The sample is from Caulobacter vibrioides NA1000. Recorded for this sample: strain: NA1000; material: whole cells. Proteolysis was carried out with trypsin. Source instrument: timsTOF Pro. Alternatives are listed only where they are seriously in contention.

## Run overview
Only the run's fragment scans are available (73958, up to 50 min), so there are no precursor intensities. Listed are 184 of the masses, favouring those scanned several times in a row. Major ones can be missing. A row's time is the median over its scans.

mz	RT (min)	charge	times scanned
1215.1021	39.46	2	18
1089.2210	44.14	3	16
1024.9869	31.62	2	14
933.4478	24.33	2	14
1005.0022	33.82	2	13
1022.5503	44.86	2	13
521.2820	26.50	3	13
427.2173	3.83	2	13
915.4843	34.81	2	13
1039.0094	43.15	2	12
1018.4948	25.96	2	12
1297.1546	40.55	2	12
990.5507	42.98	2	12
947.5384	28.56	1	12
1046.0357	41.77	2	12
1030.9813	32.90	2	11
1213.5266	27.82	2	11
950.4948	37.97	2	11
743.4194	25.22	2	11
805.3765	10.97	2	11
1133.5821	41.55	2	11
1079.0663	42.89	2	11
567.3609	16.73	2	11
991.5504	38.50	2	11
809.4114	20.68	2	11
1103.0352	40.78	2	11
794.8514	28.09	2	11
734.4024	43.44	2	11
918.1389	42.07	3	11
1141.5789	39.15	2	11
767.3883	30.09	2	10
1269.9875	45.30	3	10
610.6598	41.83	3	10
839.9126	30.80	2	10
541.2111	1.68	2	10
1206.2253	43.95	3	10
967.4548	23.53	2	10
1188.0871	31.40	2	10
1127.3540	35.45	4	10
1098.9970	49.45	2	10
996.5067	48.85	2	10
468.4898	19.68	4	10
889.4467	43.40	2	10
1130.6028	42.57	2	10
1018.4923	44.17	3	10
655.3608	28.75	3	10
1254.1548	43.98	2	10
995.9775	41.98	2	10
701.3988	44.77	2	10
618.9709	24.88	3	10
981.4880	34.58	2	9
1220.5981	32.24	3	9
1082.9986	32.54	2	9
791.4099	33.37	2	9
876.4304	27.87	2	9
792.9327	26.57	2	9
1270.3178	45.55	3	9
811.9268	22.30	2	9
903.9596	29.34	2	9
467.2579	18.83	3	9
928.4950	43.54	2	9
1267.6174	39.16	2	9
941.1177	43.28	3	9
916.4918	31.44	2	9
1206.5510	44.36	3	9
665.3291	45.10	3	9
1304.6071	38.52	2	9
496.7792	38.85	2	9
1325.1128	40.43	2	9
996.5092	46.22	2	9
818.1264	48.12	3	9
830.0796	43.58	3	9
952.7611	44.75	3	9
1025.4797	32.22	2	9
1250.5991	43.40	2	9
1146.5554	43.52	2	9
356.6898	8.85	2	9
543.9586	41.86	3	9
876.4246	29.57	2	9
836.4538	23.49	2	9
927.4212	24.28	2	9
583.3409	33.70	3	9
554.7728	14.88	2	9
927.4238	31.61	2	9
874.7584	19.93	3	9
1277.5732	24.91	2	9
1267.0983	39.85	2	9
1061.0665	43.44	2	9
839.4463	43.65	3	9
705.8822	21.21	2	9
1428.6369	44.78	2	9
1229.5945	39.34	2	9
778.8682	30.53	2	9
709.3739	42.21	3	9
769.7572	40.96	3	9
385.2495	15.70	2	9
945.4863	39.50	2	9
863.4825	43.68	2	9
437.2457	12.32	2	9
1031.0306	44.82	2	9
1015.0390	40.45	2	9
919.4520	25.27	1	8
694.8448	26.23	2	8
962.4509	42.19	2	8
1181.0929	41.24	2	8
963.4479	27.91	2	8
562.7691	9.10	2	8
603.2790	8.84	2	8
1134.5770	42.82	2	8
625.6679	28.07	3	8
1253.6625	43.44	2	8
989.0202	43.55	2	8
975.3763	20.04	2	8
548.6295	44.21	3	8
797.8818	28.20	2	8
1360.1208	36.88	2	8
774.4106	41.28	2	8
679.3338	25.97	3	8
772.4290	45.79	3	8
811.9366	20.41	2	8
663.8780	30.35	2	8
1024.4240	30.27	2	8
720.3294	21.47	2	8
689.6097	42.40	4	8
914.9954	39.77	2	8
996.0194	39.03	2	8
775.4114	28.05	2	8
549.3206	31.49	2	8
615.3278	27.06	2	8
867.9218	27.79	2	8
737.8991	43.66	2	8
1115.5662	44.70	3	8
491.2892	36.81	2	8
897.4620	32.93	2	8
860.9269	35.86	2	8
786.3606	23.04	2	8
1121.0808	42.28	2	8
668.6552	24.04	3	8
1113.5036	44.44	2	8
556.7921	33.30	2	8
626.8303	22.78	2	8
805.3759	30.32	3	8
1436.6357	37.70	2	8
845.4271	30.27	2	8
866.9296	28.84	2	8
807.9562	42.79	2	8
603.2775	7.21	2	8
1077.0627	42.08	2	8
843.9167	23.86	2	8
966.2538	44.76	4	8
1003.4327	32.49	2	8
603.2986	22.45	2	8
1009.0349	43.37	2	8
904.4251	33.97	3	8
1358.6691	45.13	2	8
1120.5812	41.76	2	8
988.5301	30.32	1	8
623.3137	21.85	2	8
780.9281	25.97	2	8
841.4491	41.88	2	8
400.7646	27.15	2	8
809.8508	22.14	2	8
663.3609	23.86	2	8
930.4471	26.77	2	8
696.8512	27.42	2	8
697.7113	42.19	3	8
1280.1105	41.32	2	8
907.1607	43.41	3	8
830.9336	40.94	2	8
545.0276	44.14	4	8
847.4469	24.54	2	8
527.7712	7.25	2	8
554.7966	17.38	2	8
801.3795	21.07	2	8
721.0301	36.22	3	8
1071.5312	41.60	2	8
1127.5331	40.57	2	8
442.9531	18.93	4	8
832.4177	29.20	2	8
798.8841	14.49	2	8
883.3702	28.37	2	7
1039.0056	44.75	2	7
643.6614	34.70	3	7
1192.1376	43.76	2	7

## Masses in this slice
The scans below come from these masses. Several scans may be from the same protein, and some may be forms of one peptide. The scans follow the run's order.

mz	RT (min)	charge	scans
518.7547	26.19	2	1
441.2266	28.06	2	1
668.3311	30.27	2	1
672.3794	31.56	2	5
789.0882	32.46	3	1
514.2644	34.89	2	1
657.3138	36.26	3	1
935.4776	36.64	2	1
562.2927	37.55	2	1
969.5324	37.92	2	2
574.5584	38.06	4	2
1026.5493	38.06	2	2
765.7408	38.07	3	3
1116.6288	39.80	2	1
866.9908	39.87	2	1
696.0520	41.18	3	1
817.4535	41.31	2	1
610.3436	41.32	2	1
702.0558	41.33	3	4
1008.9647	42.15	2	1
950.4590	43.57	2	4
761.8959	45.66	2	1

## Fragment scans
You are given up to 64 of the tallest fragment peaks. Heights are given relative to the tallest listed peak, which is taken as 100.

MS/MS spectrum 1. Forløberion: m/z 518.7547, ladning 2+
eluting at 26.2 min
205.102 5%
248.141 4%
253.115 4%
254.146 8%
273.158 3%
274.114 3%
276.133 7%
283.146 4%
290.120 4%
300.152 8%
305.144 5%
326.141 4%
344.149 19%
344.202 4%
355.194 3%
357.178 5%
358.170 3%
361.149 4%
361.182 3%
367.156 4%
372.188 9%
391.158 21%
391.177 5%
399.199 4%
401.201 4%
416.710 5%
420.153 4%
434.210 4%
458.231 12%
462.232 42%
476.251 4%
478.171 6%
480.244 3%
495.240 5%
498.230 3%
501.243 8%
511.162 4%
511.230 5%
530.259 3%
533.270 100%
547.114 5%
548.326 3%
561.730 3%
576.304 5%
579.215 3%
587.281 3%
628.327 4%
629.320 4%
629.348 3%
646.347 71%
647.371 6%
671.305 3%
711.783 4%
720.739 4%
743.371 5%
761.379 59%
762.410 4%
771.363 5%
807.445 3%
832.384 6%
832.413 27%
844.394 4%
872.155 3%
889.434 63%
Putative peptide: FGADLATADR
Confidence: 0.99
Protein: Serine hydroxymethyltransferase (glyA, Q9A8J6)
Matched peaks:
361.182: y3
462.232: y4
533.270: y5
646.347: y6
761.379: y7
832.413: y8
416.710: y8^2
889.434: y9
276.133: b3
391.158: b4
629.320: y6-NH3
743.371: y7-H2O
372.188: y7-H2O^2
844.394: b9-H2O
248.141: a3
357.178: GADL internal
401.201: DLAT internal

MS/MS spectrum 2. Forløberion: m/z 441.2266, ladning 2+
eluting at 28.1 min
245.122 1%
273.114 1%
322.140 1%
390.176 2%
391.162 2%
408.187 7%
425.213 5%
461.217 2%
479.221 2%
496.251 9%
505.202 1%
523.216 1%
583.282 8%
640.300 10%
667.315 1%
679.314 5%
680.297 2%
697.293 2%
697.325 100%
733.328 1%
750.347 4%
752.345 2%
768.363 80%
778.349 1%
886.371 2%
Putative peptide: IAGGSAYSR
Confidence: 0.99
Protein: Serine hydroxymethyltransferase (glyA, Q9A8J6)
Matched peaks:
425.213: y3
496.251: y4
583.282: y5
640.300: y6
697.325: y7
768.363: y8
245.122: y2-NH3
408.187: y3-NH3
479.221: y4-NH3
679.314: y7-H2O
680.297: y7-NH3
750.347: y8-H2O
322.140: SAY internal

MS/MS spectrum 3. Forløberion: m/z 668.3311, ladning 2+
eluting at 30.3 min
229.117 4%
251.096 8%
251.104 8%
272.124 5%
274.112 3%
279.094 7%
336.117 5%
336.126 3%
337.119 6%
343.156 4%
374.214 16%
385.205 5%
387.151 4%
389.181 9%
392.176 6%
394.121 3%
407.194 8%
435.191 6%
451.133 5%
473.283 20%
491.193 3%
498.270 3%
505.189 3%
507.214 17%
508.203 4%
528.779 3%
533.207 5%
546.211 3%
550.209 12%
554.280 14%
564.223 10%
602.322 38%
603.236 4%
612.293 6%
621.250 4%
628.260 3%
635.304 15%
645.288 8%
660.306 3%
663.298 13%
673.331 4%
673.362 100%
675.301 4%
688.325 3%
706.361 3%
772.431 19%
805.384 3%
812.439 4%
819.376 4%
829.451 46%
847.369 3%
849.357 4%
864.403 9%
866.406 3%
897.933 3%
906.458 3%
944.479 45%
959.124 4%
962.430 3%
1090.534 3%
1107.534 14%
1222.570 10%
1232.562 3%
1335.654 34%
Putative peptide: IDYDGVAEVAQR
Confidence: 0.99
Protein: Serine hydroxymethyltransferase (glyA, Q9A8J6)
Matched peaks:
374.214: y3
473.283: y4
602.322: y5
673.362: y6
772.431: y7
829.451: y8
944.479: y9
1107.534: y10
554.280: y10^2
1222.570: y11
229.117: b2
392.176: b3
507.214: b4
564.223: b5
663.298: b6
546.211: b5-H2O
645.288: b6-H2O
635.304: a6
1335.654: p
272.124: DGV internal
336.117: YDG internal
394.121: DYD internal

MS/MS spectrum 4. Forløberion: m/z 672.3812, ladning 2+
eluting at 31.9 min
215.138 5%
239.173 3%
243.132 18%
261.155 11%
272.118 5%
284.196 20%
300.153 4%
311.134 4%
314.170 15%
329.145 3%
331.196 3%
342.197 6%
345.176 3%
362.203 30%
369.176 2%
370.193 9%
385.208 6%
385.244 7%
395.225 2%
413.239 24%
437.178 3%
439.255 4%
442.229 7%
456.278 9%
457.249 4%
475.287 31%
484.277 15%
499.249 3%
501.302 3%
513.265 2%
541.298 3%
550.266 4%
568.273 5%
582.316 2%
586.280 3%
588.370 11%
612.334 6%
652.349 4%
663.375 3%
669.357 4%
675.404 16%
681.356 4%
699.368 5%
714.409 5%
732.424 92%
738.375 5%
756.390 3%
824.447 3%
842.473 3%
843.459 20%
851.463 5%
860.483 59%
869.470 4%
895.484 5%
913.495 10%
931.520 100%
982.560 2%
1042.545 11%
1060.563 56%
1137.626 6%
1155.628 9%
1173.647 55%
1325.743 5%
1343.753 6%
Putative peptide: AVLEAQGSILTNK
Confidence: 0.99
Protein: Serine hydroxymethyltransferase (glyA, Q9A8J6)
Matched peaks:
261.155: y2
362.203: y3
475.287: y4
588.370: y5
675.404: y6
732.424: y7
860.483: y8
931.520: y9
1060.563: y10
1173.647: y11
284.196: b3
413.239: b4
484.277: b5
612.334: b6
669.357: b7
756.390: b8
869.470: b9
982.560: b10
345.176: y3-NH3
714.409: y7-H2O
842.473: y8-H2O
843.459: y8-NH3
1042.545: y10-H2O
1155.628: y11-H2O
395.225: b4-H2O
738.375: b8-H2O
851.463: b9-H2O
385.244: a4
456.278: a5
663.375: p-H2O^2
1343.753: p
215.138: LT internal
243.132: LE internal
311.134: EAQ-H2O internal
314.170: LEA internal
329.145: EAQ internal
442.229: LEAQ internal

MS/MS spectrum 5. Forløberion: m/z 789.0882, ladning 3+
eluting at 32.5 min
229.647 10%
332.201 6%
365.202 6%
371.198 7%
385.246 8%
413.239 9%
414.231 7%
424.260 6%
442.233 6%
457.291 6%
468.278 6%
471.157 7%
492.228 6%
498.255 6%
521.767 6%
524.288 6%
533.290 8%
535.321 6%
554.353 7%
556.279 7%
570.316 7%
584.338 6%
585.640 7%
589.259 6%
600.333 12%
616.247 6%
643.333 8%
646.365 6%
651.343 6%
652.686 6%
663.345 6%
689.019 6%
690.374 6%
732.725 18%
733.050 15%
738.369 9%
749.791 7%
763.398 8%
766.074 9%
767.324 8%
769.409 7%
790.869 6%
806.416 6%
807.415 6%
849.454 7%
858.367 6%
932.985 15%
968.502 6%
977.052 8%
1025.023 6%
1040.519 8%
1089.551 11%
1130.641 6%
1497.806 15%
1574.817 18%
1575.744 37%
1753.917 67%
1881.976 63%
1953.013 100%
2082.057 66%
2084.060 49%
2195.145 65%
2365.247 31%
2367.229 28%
Compared with scan 4, this peptide measures about 1021.49 Da heavier. The peaks in common include that scan's b4. Moved by the same mass: that scan's y7 to 1753.917 (y16 here), y8 to 1881.976 (y17 here), y9 to 1953.013 (y18 here), y10 to 2082.057 (y19 here), y11 to 2195.145 (y20 here).
Putative peptide: AVLEAQGSILTNKYAEGYPGKR
Confidence: 0.90
Protein: Serine hydroxymethyltransferase (glyA, Q9A8J6)
Matched peaks:
457.291: y4
806.416: y7
1040.519: y9
1753.917: y16
1881.976: y17
1953.013: y18
2082.057: y19
2195.145: y20
413.239: b4
932.985: y17-NH3^2
968.502: y18-NH3^2
1089.551: y20-NH3^2
651.343: b7-H2O
738.369: b8-H2O
385.246: a4
2365.247: p

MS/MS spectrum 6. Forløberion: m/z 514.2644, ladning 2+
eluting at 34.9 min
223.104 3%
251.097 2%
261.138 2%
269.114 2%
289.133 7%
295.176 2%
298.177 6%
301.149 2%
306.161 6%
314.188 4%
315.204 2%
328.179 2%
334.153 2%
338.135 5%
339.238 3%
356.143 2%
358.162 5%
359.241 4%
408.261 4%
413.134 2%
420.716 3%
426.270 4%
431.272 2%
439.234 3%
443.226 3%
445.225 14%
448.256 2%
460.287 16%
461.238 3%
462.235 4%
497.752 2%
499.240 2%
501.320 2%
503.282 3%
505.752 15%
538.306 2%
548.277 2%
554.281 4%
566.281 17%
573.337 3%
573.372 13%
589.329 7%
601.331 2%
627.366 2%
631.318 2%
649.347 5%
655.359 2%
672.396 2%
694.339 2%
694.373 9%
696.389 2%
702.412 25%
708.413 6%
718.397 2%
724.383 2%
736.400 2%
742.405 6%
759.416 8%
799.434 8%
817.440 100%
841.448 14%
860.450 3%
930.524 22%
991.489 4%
Putative peptide: WFKPISYS
Confidence: 0.98
Protein: Serine hydroxymethyltransferase (glyA, Q9A8J6)
Matched peaks:
269.114: y2
356.143: y3
566.281: y5
694.373: y6
841.448: y7
334.153: b2
672.396: b5
759.416: b6
338.135: y3-H2O
548.277: y5-H2O
445.225: b3-NH3
655.359: b5-NH3
328.179: b5-NH3^2
306.161: a2
505.752: p-NH3^2
298.177: PIS internal
339.238: KPI internal
426.270: KPIS internal
461.238: PISY internal

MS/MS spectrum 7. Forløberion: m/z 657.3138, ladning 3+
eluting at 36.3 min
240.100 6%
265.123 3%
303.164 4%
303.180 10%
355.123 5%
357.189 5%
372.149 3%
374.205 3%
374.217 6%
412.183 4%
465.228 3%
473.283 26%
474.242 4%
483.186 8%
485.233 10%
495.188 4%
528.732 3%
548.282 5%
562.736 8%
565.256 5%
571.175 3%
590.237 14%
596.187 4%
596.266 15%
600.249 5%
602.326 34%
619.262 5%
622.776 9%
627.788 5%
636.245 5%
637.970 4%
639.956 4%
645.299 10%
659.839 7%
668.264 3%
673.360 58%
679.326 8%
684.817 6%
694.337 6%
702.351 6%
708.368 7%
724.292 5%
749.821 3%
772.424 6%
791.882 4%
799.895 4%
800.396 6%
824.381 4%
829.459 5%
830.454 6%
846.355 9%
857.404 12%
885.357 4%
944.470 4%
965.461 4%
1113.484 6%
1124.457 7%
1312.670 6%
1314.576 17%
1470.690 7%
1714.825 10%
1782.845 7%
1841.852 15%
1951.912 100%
Against scan 3, the neutral mass is about 634.27 Da heavier. The peaks in common include scan 3's y3, y4, y5, y6, y7, y8 and y9.
Putative peptide: QQDQLIDYDGVAEVAQR plus a sodium ion in place of a proton (+21.982 Da), site not determined
Confidence: 0.90
Protein: Serine hydroxymethyltransferase (glyA, Q9A8J6)
Matched peaks:
303.180: y2
374.217: y3
473.283: y4
602.326: y5
673.360: y6
772.424: y7
829.459: y8
944.470: y9
622.776: y11^2
679.326: y12^2
799.895: y14^2
857.404: y15^2
1841.852: y16
372.149: b3
357.189: y3-NH3
240.100: b2-NH3
355.123: b3-NH3
483.186: b4-NH3
596.266: b5-NH3
708.368: b6-H2O
846.355: b7-NH3
1124.457: b9-NH3
485.233: QDQL internal
800.396: y14^2 iso1

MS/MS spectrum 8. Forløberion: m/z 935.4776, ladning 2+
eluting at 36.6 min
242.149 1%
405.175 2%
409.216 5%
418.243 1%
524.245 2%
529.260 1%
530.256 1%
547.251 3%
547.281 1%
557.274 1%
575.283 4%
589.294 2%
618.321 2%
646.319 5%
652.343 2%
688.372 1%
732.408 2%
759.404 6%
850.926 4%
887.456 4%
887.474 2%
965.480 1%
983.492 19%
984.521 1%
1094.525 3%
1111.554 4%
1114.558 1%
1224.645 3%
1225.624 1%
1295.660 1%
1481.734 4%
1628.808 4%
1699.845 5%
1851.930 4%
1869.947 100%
Putative peptide: AVAFGEALQPSFKDYAR
Confidence: 0.99
Protein: Serine hydroxymethyltransferase (glyA, Q9A8J6)
Matched peaks:
409.216: y3
524.245: y4
652.343: y5
983.492: y8
1111.554: y9
1224.645: y10
1295.660: y11
1481.734: y13
1628.808: y14
1699.845: y15
242.149: b3
575.283: b6
646.319: b7
759.404: b8
887.456: b9
984.521: b10
965.480: y8-H2O
1094.525: y9-NH3
547.281: y9-H2O^2
557.274: b6-H2O
618.321: a7
1869.947: p
405.175: AFGE internal

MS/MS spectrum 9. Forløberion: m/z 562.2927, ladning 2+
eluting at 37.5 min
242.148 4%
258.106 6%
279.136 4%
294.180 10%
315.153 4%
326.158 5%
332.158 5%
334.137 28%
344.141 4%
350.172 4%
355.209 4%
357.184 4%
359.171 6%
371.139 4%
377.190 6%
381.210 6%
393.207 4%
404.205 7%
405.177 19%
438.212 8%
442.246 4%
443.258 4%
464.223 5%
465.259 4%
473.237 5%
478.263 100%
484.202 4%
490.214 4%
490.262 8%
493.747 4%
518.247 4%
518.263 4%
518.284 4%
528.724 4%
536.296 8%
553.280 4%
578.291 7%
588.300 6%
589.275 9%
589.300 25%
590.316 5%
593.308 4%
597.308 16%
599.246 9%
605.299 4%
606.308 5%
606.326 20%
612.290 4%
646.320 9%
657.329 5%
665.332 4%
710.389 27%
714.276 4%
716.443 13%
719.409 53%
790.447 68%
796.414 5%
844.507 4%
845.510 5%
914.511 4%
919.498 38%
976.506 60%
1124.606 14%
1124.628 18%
Putative peptide: FGEALQPSFK
Confidence: 0.99
Protein: Serine hydroxymethyltransferase (glyA, Q9A8J6)
Matched peaks:
294.180: y2
381.210: y3
478.263: y4
606.326: y5
719.409: y6
790.447: y7
919.498: y8
976.506: y9
334.137: b3
405.177: b4
518.263: b5
646.320: b6
589.300: y5-NH3
490.262: a5
553.280: p-H2O^2
242.148: LQ internal
258.106: GEA internal
332.158: PSF internal

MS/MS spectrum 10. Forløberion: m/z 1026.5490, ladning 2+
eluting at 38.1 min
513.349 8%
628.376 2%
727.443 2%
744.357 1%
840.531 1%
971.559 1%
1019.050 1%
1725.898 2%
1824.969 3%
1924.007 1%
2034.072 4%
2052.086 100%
Putative peptide: NIVSGGTDSHLMLVDLRPK
Confidence: 0.90
Protein: Serine hydroxymethyltransferase (glyA, Q9A8J6)
Matched peaks:
513.349: y4
628.376: y5
727.443: y6
840.531: y7
971.559: y8
1725.898: y16
1824.969: y17
744.357: b8
2052.086: p

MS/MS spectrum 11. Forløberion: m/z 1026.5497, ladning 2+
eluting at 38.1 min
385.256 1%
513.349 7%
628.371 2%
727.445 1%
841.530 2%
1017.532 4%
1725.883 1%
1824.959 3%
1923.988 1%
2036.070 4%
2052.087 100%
Same precursor as scan 10 and at about the same time. The peaks in common include that scan's y4, y5, y6, y16 and y17.
Putative peptide: NIVSGGTDSHLMLVDLRPK
Confidence: 0.90
Protein: Serine hydroxymethyltransferase (glyA, Q9A8J6)
Matched peaks:
513.349: y4
628.371: y5
727.445: y6
1725.883: y16
1824.959: y17
1017.532: p-H2O^2
2052.087: p

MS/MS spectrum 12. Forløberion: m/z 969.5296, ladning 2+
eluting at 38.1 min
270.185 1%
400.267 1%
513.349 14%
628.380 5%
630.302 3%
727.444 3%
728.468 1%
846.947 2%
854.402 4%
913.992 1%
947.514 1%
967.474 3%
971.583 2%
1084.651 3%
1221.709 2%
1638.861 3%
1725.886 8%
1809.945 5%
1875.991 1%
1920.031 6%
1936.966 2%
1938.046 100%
Relative to scan 10, the neutral mass is about 114.04 Da lighter. The peaks in common include scan 10's y4, y5, y6 and y16.
Putative peptide: IVSGGTDSHLMLVDLRPK
Confidence: 0.99
Protein: Serine hydroxymethyltransferase (glyA, Q9A8J6)
Matched peaks:
400.267: y3
513.349: y4
628.380: y5
727.444: y6
971.583: y8
1084.651: y9
1221.709: y10
1638.861: y15
1725.886: y16
630.302: b7
854.402: b9
967.474: b10
1938.046: p

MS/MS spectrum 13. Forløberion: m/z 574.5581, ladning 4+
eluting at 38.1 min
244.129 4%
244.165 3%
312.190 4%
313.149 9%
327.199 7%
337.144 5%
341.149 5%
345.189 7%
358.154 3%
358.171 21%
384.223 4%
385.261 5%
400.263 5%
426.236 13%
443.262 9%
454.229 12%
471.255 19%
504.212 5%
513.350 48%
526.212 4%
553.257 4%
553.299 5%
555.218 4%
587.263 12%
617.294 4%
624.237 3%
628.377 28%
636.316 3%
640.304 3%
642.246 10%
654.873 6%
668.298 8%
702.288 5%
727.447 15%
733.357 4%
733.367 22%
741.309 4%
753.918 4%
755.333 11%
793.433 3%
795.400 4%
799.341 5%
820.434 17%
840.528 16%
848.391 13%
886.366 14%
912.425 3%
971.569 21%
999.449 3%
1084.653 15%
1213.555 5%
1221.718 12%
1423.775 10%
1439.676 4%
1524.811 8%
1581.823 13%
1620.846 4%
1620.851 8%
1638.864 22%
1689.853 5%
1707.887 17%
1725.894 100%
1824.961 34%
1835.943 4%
Compared with scan 11, the neutral mass is about 243.12 Da heavier. Shared peaks include scan 11's y4, y5, y6, y16 and y17.
Putative peptide: SGVNIVSGGTDSHLMLVDLRPK
Confidence: 0.99
Protein: Serine hydroxymethyltransferase (glyA, Q9A8J6)
Matched peaks:
244.165: y2
400.263: y3
513.350: y4
628.377: y5
727.447: y6
840.528: y7
971.569: y8
1084.653: y9
1221.718: y10
654.873: y11^2
1423.775: y12
1524.811: y13
1638.864: y15
1725.894: y16
1824.961: y17
244.129: b3
358.171: b4
471.255: b5
1620.851: y15-H2O
1707.887: y16-H2O
341.149: b4-NH3
454.229: b5-NH3
553.299: b6-NH3
443.262: a5
327.199: VNI internal
384.223: GVNI internal

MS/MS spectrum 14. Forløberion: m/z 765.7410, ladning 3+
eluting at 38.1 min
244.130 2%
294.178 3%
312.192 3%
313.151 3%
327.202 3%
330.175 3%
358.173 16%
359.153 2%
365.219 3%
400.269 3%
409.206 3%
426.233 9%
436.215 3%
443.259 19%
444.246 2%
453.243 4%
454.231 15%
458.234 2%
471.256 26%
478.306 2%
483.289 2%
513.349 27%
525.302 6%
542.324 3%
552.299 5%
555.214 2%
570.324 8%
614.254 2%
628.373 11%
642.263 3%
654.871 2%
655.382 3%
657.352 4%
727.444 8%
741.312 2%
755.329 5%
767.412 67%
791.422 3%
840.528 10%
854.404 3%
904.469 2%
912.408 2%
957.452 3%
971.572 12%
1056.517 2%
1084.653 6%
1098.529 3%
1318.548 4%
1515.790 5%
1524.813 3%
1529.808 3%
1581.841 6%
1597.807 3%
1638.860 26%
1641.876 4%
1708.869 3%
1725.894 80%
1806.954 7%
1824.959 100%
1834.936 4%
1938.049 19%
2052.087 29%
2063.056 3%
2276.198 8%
The same neutral mass as scan 13, at another charge and at about the same time. The peaks in common include scan 13's y7, y8, y9, y11^2, y13, y15, y16 and y17.
Putative peptide: SGVNIVSGGTDSHLMLVDLRPK
Confidence: 0.99
Protein: Serine hydroxymethyltransferase (glyA, Q9A8J6)
Matched peaks:
400.269: y3
513.349: y4
628.373: y5
727.444: y6
840.528: y7
971.572: y8
1084.653: y9
654.871: y11^2
1524.813: y13
1581.841: y14
791.422: y14^2
1638.860: y15
1725.894: y16
1824.959: y17
1938.049: y18
244.130: b3
358.173: b4
471.256: b5
570.324: b6
657.352: b7
1708.869: y16-NH3
1806.954: y17-H2O
904.469: y17-NH3^2
453.243: b5-H2O
454.231: b5-NH3
330.175: a4
443.259: a5
327.202: VNI internal

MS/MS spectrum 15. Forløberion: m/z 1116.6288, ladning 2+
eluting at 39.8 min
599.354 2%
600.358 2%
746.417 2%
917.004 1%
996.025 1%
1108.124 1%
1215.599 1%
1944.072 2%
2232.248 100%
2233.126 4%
Putative peptide: KVNSAVFPGLQGGPLEHVIAAK
Confidence: 0.60
Protein: Serine hydroxymethyltransferase (glyA, Q9A8J6), if the peptide is right
Matched peaks:
599.354: b6
746.417: b7
1944.072: b19
1108.124: p-NH3^2
2232.248: p

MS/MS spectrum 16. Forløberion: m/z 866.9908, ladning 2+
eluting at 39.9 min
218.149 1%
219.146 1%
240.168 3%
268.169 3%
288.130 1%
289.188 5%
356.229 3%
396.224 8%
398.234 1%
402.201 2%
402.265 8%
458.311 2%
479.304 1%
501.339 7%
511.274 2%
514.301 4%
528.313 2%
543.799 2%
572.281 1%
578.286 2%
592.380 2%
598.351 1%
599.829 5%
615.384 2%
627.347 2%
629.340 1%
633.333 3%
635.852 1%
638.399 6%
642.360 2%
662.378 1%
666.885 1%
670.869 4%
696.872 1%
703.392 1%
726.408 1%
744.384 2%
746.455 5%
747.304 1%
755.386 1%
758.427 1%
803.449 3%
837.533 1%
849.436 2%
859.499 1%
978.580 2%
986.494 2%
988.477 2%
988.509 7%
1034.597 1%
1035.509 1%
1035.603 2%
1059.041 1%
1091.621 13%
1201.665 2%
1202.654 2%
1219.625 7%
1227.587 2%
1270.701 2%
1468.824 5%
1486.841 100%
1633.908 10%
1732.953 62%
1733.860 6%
Putative peptide: VFPGLQGGPLEHVIAAK
Confidence: 0.99
Protein: Serine hydroxymethyltransferase (glyA, Q9A8J6)
Matched peaks:
218.149: y2
289.188: y3
501.339: y5
638.399: y6
1034.597: y10
1091.621: y11
666.885: y13^2
1486.841: y15
1633.908: y16
514.301: b5
642.360: b6
758.427: b15^2
1201.665: y12-H2O
1202.654: y12-NH3
1468.824: y15-H2O
219.146: a2
396.224: PGLQ internal

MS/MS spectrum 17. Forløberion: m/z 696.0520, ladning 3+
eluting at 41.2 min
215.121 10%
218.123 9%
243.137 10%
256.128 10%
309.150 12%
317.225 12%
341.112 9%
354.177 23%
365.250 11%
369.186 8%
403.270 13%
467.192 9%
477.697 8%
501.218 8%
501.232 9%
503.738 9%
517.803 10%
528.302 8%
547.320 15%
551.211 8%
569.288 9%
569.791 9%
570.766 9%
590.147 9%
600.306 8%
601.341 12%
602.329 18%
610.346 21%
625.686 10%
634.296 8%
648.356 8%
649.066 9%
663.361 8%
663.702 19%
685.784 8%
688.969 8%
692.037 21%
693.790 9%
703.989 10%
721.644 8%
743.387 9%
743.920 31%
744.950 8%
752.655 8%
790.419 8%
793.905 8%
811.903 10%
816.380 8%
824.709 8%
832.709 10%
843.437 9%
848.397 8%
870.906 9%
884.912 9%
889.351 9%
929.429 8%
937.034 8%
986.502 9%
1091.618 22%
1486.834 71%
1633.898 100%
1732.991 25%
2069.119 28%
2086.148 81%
Putative peptide: VNS(-18.01)AVFPGLQGGPLEHVIAAK
Confidence: 0.35
Protein: Serine hydroxymethyltransferase (glyA, Q9A8J6), if the peptide is right
Matched peaks:
517.803: y10^2
1091.618: y11
610.346: y12^2
1486.834: y15
743.920: y15^2
1633.898: y16
1732.991: y17
937.034: y19^2
354.177: b4
600.306: b6
601.341: y12-H2O^2
2086.148: p

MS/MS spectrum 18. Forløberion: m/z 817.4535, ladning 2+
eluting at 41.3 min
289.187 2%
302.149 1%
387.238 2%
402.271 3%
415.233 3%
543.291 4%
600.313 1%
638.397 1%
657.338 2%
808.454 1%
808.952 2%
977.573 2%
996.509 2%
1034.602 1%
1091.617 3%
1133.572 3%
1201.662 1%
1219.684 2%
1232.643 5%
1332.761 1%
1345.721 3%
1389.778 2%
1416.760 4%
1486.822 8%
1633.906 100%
Against scan 16, the neutral mass is about 99.07 Da lighter. Shared peaks include scan 16's y3, y6, y10, y11 and y15. Shifted by that mass: that scan's b5 to 415.233 (b4 here), b6 to 543.291 (b5 here), y5 to 402.271 (y4 here).
Putative peptide: FPGLQGGPLEHVIAAK
Confidence: 0.99
Protein: Serine hydroxymethyltransferase (glyA, Q9A8J6)
Matched peaks:
289.187: y3
402.271: y4
638.397: y6
977.573: y9
1034.602: y10
1091.617: y11
1219.684: y12
1332.761: y13
1389.778: y14
1486.822: y15
302.149: b3
415.233: b4
543.291: b5
600.313: b6
657.338: b7
996.509: b10
1133.572: b11
1232.643: b12
1345.721: b13
1416.760: b14
1201.662: y12-H2O
387.238: a4
808.454: p-H2O^2
1633.906: p
808.952: p-H2O^2 iso1

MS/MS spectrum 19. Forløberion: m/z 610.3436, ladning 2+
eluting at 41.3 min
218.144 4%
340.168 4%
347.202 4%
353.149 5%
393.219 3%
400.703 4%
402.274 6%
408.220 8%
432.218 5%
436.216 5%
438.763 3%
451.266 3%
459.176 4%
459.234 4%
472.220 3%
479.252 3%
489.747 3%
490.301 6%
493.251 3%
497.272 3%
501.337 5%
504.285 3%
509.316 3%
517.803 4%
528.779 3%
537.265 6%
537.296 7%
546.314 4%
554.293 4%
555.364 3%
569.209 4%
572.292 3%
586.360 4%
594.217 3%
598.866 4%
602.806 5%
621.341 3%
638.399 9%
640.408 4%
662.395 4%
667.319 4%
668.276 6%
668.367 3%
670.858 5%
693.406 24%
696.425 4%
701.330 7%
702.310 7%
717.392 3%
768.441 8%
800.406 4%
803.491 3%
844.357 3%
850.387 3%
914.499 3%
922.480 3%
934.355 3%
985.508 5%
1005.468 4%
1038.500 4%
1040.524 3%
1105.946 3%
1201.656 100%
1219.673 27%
Putative peptide: QGGPLEHVIAAK
Confidence: 0.99
Protein: Serine hydroxymethyltransferase (glyA, Q9A8J6)
Matched peaks:
402.274: y4
501.337: y5
638.399: y6
517.803: y10^2
546.314: y11^2
340.168: b4
537.296: b11^2
436.216: b5-NH3
701.330: b7-H2O
702.310: b7-NH3
800.406: b8-H2O
400.703: b8-H2O^2
985.508: b10-NH3
493.251: b10-NH3^2
528.779: b11-NH3^2
1219.673: p

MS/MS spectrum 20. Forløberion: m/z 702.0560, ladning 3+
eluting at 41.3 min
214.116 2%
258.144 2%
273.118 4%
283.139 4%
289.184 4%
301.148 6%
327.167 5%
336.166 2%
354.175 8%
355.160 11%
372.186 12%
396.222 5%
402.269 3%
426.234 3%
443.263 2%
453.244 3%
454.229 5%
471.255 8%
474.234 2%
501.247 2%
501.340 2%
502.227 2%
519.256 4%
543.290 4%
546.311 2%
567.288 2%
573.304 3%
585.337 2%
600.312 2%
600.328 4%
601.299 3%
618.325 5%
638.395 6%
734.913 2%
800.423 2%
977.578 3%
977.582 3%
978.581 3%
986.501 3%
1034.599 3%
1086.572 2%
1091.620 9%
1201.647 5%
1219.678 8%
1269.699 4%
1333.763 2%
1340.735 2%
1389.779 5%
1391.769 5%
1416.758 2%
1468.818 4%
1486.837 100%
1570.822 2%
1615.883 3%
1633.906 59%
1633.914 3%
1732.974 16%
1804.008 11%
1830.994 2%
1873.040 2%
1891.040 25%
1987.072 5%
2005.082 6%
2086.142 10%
Compared with scan 16, this peptide measures about 371.18 Da heavier. Recurring here: scan 16's y3, y5, y6, y10, y11, y15 and y16.
Putative peptide: VNSAVFPGLQGGPLEHVIAAK
Confidence: 0.99
Protein: Serine hydroxymethyltransferase (glyA, Q9A8J6)
Matched peaks:
289.184: y3
402.269: y4
501.340: y5
638.395: y6
977.578: y9
1034.599: y10
1091.620: y11
546.311: y11^2
1219.678: y12
1389.779: y14
1486.837: y15
1633.906: y16
1732.974: y17
1804.008: y18
1891.040: y19
2005.082: y20
214.116: b2
301.148: b3
372.186: b4
471.255: b5
618.325: b6
1468.818: y15-H2O
734.913: y15-H2O^2
1615.883: y16-H2O
1873.040: y19-H2O
1987.072: y20-H2O
283.139: b3-H2O
354.175: b4-H2O
355.160: b4-NH3
453.244: b5-H2O
454.229: b5-NH3
600.312: b6-H2O
601.299: b6-NH3
443.263: a5
258.144: SAV internal
273.118: NSA internal
396.222: PGLQ internal
978.581: y9 iso1

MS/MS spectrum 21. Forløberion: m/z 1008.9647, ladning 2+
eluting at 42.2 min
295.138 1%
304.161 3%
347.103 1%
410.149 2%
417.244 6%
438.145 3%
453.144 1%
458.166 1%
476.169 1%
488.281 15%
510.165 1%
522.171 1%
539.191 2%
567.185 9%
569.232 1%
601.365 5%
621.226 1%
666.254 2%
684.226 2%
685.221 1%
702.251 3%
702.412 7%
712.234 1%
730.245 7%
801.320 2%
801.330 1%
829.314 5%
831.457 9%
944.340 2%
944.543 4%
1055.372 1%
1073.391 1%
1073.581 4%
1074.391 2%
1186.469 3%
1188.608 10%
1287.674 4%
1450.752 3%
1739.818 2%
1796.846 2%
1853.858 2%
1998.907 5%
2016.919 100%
Putative peptide: YGGC(+57.02)EYVDEIETIAIER
Confidence: 0.99
Protein: Serine hydroxymethyltransferase (glyA, Q9A8J6)
Matched peaks:
304.161: y2
417.244: y3
488.281: y4
601.365: y5
702.412: y6
831.457: y7
944.543: y8
1073.581: y9
1188.608: y10
1287.674: y11
1450.752: y12
1739.818: y14
1796.846: y15
1853.858: y16
438.145: b4
567.185: b5
730.245: b6
829.314: b7
944.340: b8
1073.391: b9
1186.469: b10
712.234: b6-H2O
1055.372: b9-H2O
410.149: a4
539.191: a5
702.251: a6
801.320: a7
2016.919: p
347.103: GC(+57.02)E internal
453.144: C(+57.02)EY internal
510.165: GC(+57.02)EY internal
1074.391: b9 iso1

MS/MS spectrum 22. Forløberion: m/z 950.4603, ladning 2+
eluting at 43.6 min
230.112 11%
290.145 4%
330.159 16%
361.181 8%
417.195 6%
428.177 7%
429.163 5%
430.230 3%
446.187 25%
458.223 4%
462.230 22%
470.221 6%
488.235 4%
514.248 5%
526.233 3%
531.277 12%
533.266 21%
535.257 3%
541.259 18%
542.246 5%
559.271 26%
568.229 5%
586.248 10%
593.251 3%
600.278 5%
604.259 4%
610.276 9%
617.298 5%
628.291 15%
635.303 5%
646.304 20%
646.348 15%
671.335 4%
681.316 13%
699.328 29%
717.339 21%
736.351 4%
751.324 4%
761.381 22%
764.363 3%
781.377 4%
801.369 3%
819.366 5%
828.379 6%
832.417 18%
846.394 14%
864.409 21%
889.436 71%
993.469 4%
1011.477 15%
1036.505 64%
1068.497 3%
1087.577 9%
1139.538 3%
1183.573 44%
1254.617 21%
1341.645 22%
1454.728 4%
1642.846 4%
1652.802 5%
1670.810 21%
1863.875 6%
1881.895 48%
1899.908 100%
Compared with scan 1, this peptide measures about 863.41 Da heavier. The peaks in common include scan 1's y3, y4, y5, y6, y7, y8 and y9. Moved by the same mass: scan 1's b3 to 1139.538 (b11 here).
Putative peptide: TQTDLSAFFGADLATADR
Confidence: 0.99
Protein: Serine hydroxymethyltransferase (glyA, Q9A8J6)
Matched peaks:
290.145: y2
361.181: y3
462.230: y4
533.266: y5
646.348: y6
761.381: y7
832.417: y8
889.436: y9
1036.505: y10
1183.573: y11
1254.617: y12
1341.645: y13
1454.728: y14
1670.810: y16
230.112: b2
446.187: b4
559.271: b5
646.304: b6
717.339: b7
864.409: b8
1011.477: b9
1068.497: b10
1139.538: b11
1652.802: y16-H2O
428.177: b4-H2O
429.163: b4-NH3
541.259: b5-H2O
542.246: b5-NH3
628.291: b6-H2O
699.328: b7-H2O
846.394: b8-H2O
993.469: b9-H2O
531.277: a5
1899.908: p
417.195: TDLS internal
458.223: QTDL internal

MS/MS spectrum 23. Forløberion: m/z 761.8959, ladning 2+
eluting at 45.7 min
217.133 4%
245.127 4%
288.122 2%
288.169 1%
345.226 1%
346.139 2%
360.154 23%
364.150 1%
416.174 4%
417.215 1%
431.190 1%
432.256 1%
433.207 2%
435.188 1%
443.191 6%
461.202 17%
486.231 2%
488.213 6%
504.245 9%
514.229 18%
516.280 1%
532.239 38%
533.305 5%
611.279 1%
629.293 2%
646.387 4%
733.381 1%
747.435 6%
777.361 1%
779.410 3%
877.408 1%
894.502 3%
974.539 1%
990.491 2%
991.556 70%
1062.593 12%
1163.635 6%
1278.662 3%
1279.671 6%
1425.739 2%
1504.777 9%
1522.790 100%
Putative peptide: PFDTAPFTITSGIR
Confidence: 0.99
Protein: Serine hydroxymethyltransferase (glyA, Q9A8J6)
Matched peaks:
345.226: y3
432.256: y4
533.305: y5
646.387: y6
747.435: y7
894.502: y8
991.556: y9
1062.593: y10
1163.635: y11
1278.662: y12
1425.739: y13
245.127: b2
360.154: b3
461.202: b4
532.239: b5
629.293: b6
877.408: b8
990.491: b9
516.280: y5-NH3
443.191: b4-H2O
514.229: b5-H2O
611.279: b6-H2O
217.133: a2
433.207: a4
504.245: a5
1522.790: p
346.139: FDT-H2O internal
364.150: FDT internal
417.215: TAPF internal
435.188: FDTA internal

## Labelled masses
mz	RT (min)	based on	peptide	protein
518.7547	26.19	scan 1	FGADLATADR	glyA
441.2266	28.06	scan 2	IAGGSAYSR	glyA
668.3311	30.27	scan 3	IDYDGVAEVAQR	glyA
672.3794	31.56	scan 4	AVLEAQGSILTNK	glyA
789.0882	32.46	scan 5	AVLEAQGSILTNKYAEGYPGKR	glyA
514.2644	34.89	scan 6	WFKPISYS	glyA
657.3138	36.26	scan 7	QQDQLIDYDGVAEVAQR + a sodium ion in place of a proton (+21.982 Da) (site open)	glyA
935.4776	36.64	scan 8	AVAFGEALQPSFKDYAR	glyA
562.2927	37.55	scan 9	FGEALQPSFK	glyA
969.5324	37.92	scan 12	IVSGGTDSHLMLVDLRPK	glyA
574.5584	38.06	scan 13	SGVNIVSGGTDSHLMLVDLRPK	glyA
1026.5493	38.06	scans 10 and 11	NIVSGGTDSHLMLVDLRPK	glyA
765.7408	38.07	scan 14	SGVNIVSGGTDSHLMLVDLRPK	glyA
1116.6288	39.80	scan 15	KVNSAVFPGLQGGPLEHVIAAK (uncertain)	glyA, if the peptide is right
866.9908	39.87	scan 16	VFPGLQGGPLEHVIAAK	glyA
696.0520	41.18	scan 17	VNS(-18.01)AVFPGLQGGPLEHVIAAK (only a guess)	glyA, if the peptide is right
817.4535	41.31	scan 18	FPGLQGGPLEHVIAAK	glyA
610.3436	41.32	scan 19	QGGPLEHVIAAK	glyA
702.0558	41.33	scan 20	VNSAVFPGLQGGPLEHVIAAK	glyA
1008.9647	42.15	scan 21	YGGC(+57.02)EYVDEIETIAIER	glyA
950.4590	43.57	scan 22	TQTDLSAFFGADLATADR	glyA
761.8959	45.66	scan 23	PFDTAPFTITSGIR	glyA

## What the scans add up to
- Scans 1, 2, 3, 4, 5, 6, 7, 8, 9, 10, 11, 12, 13, 14, 16, 18, 19, 20, 21, 22 and 23: 19 peptides of Serine hydroxymethyltransferase (glyA, Q9A8J6). These scans cover residues 3-20, 49-70, 72-88, 146-153, 156-172, 179-187, 258-295, 311-332 and 356-369 of its 429 residues. Scans 15 and 17 may belong here too.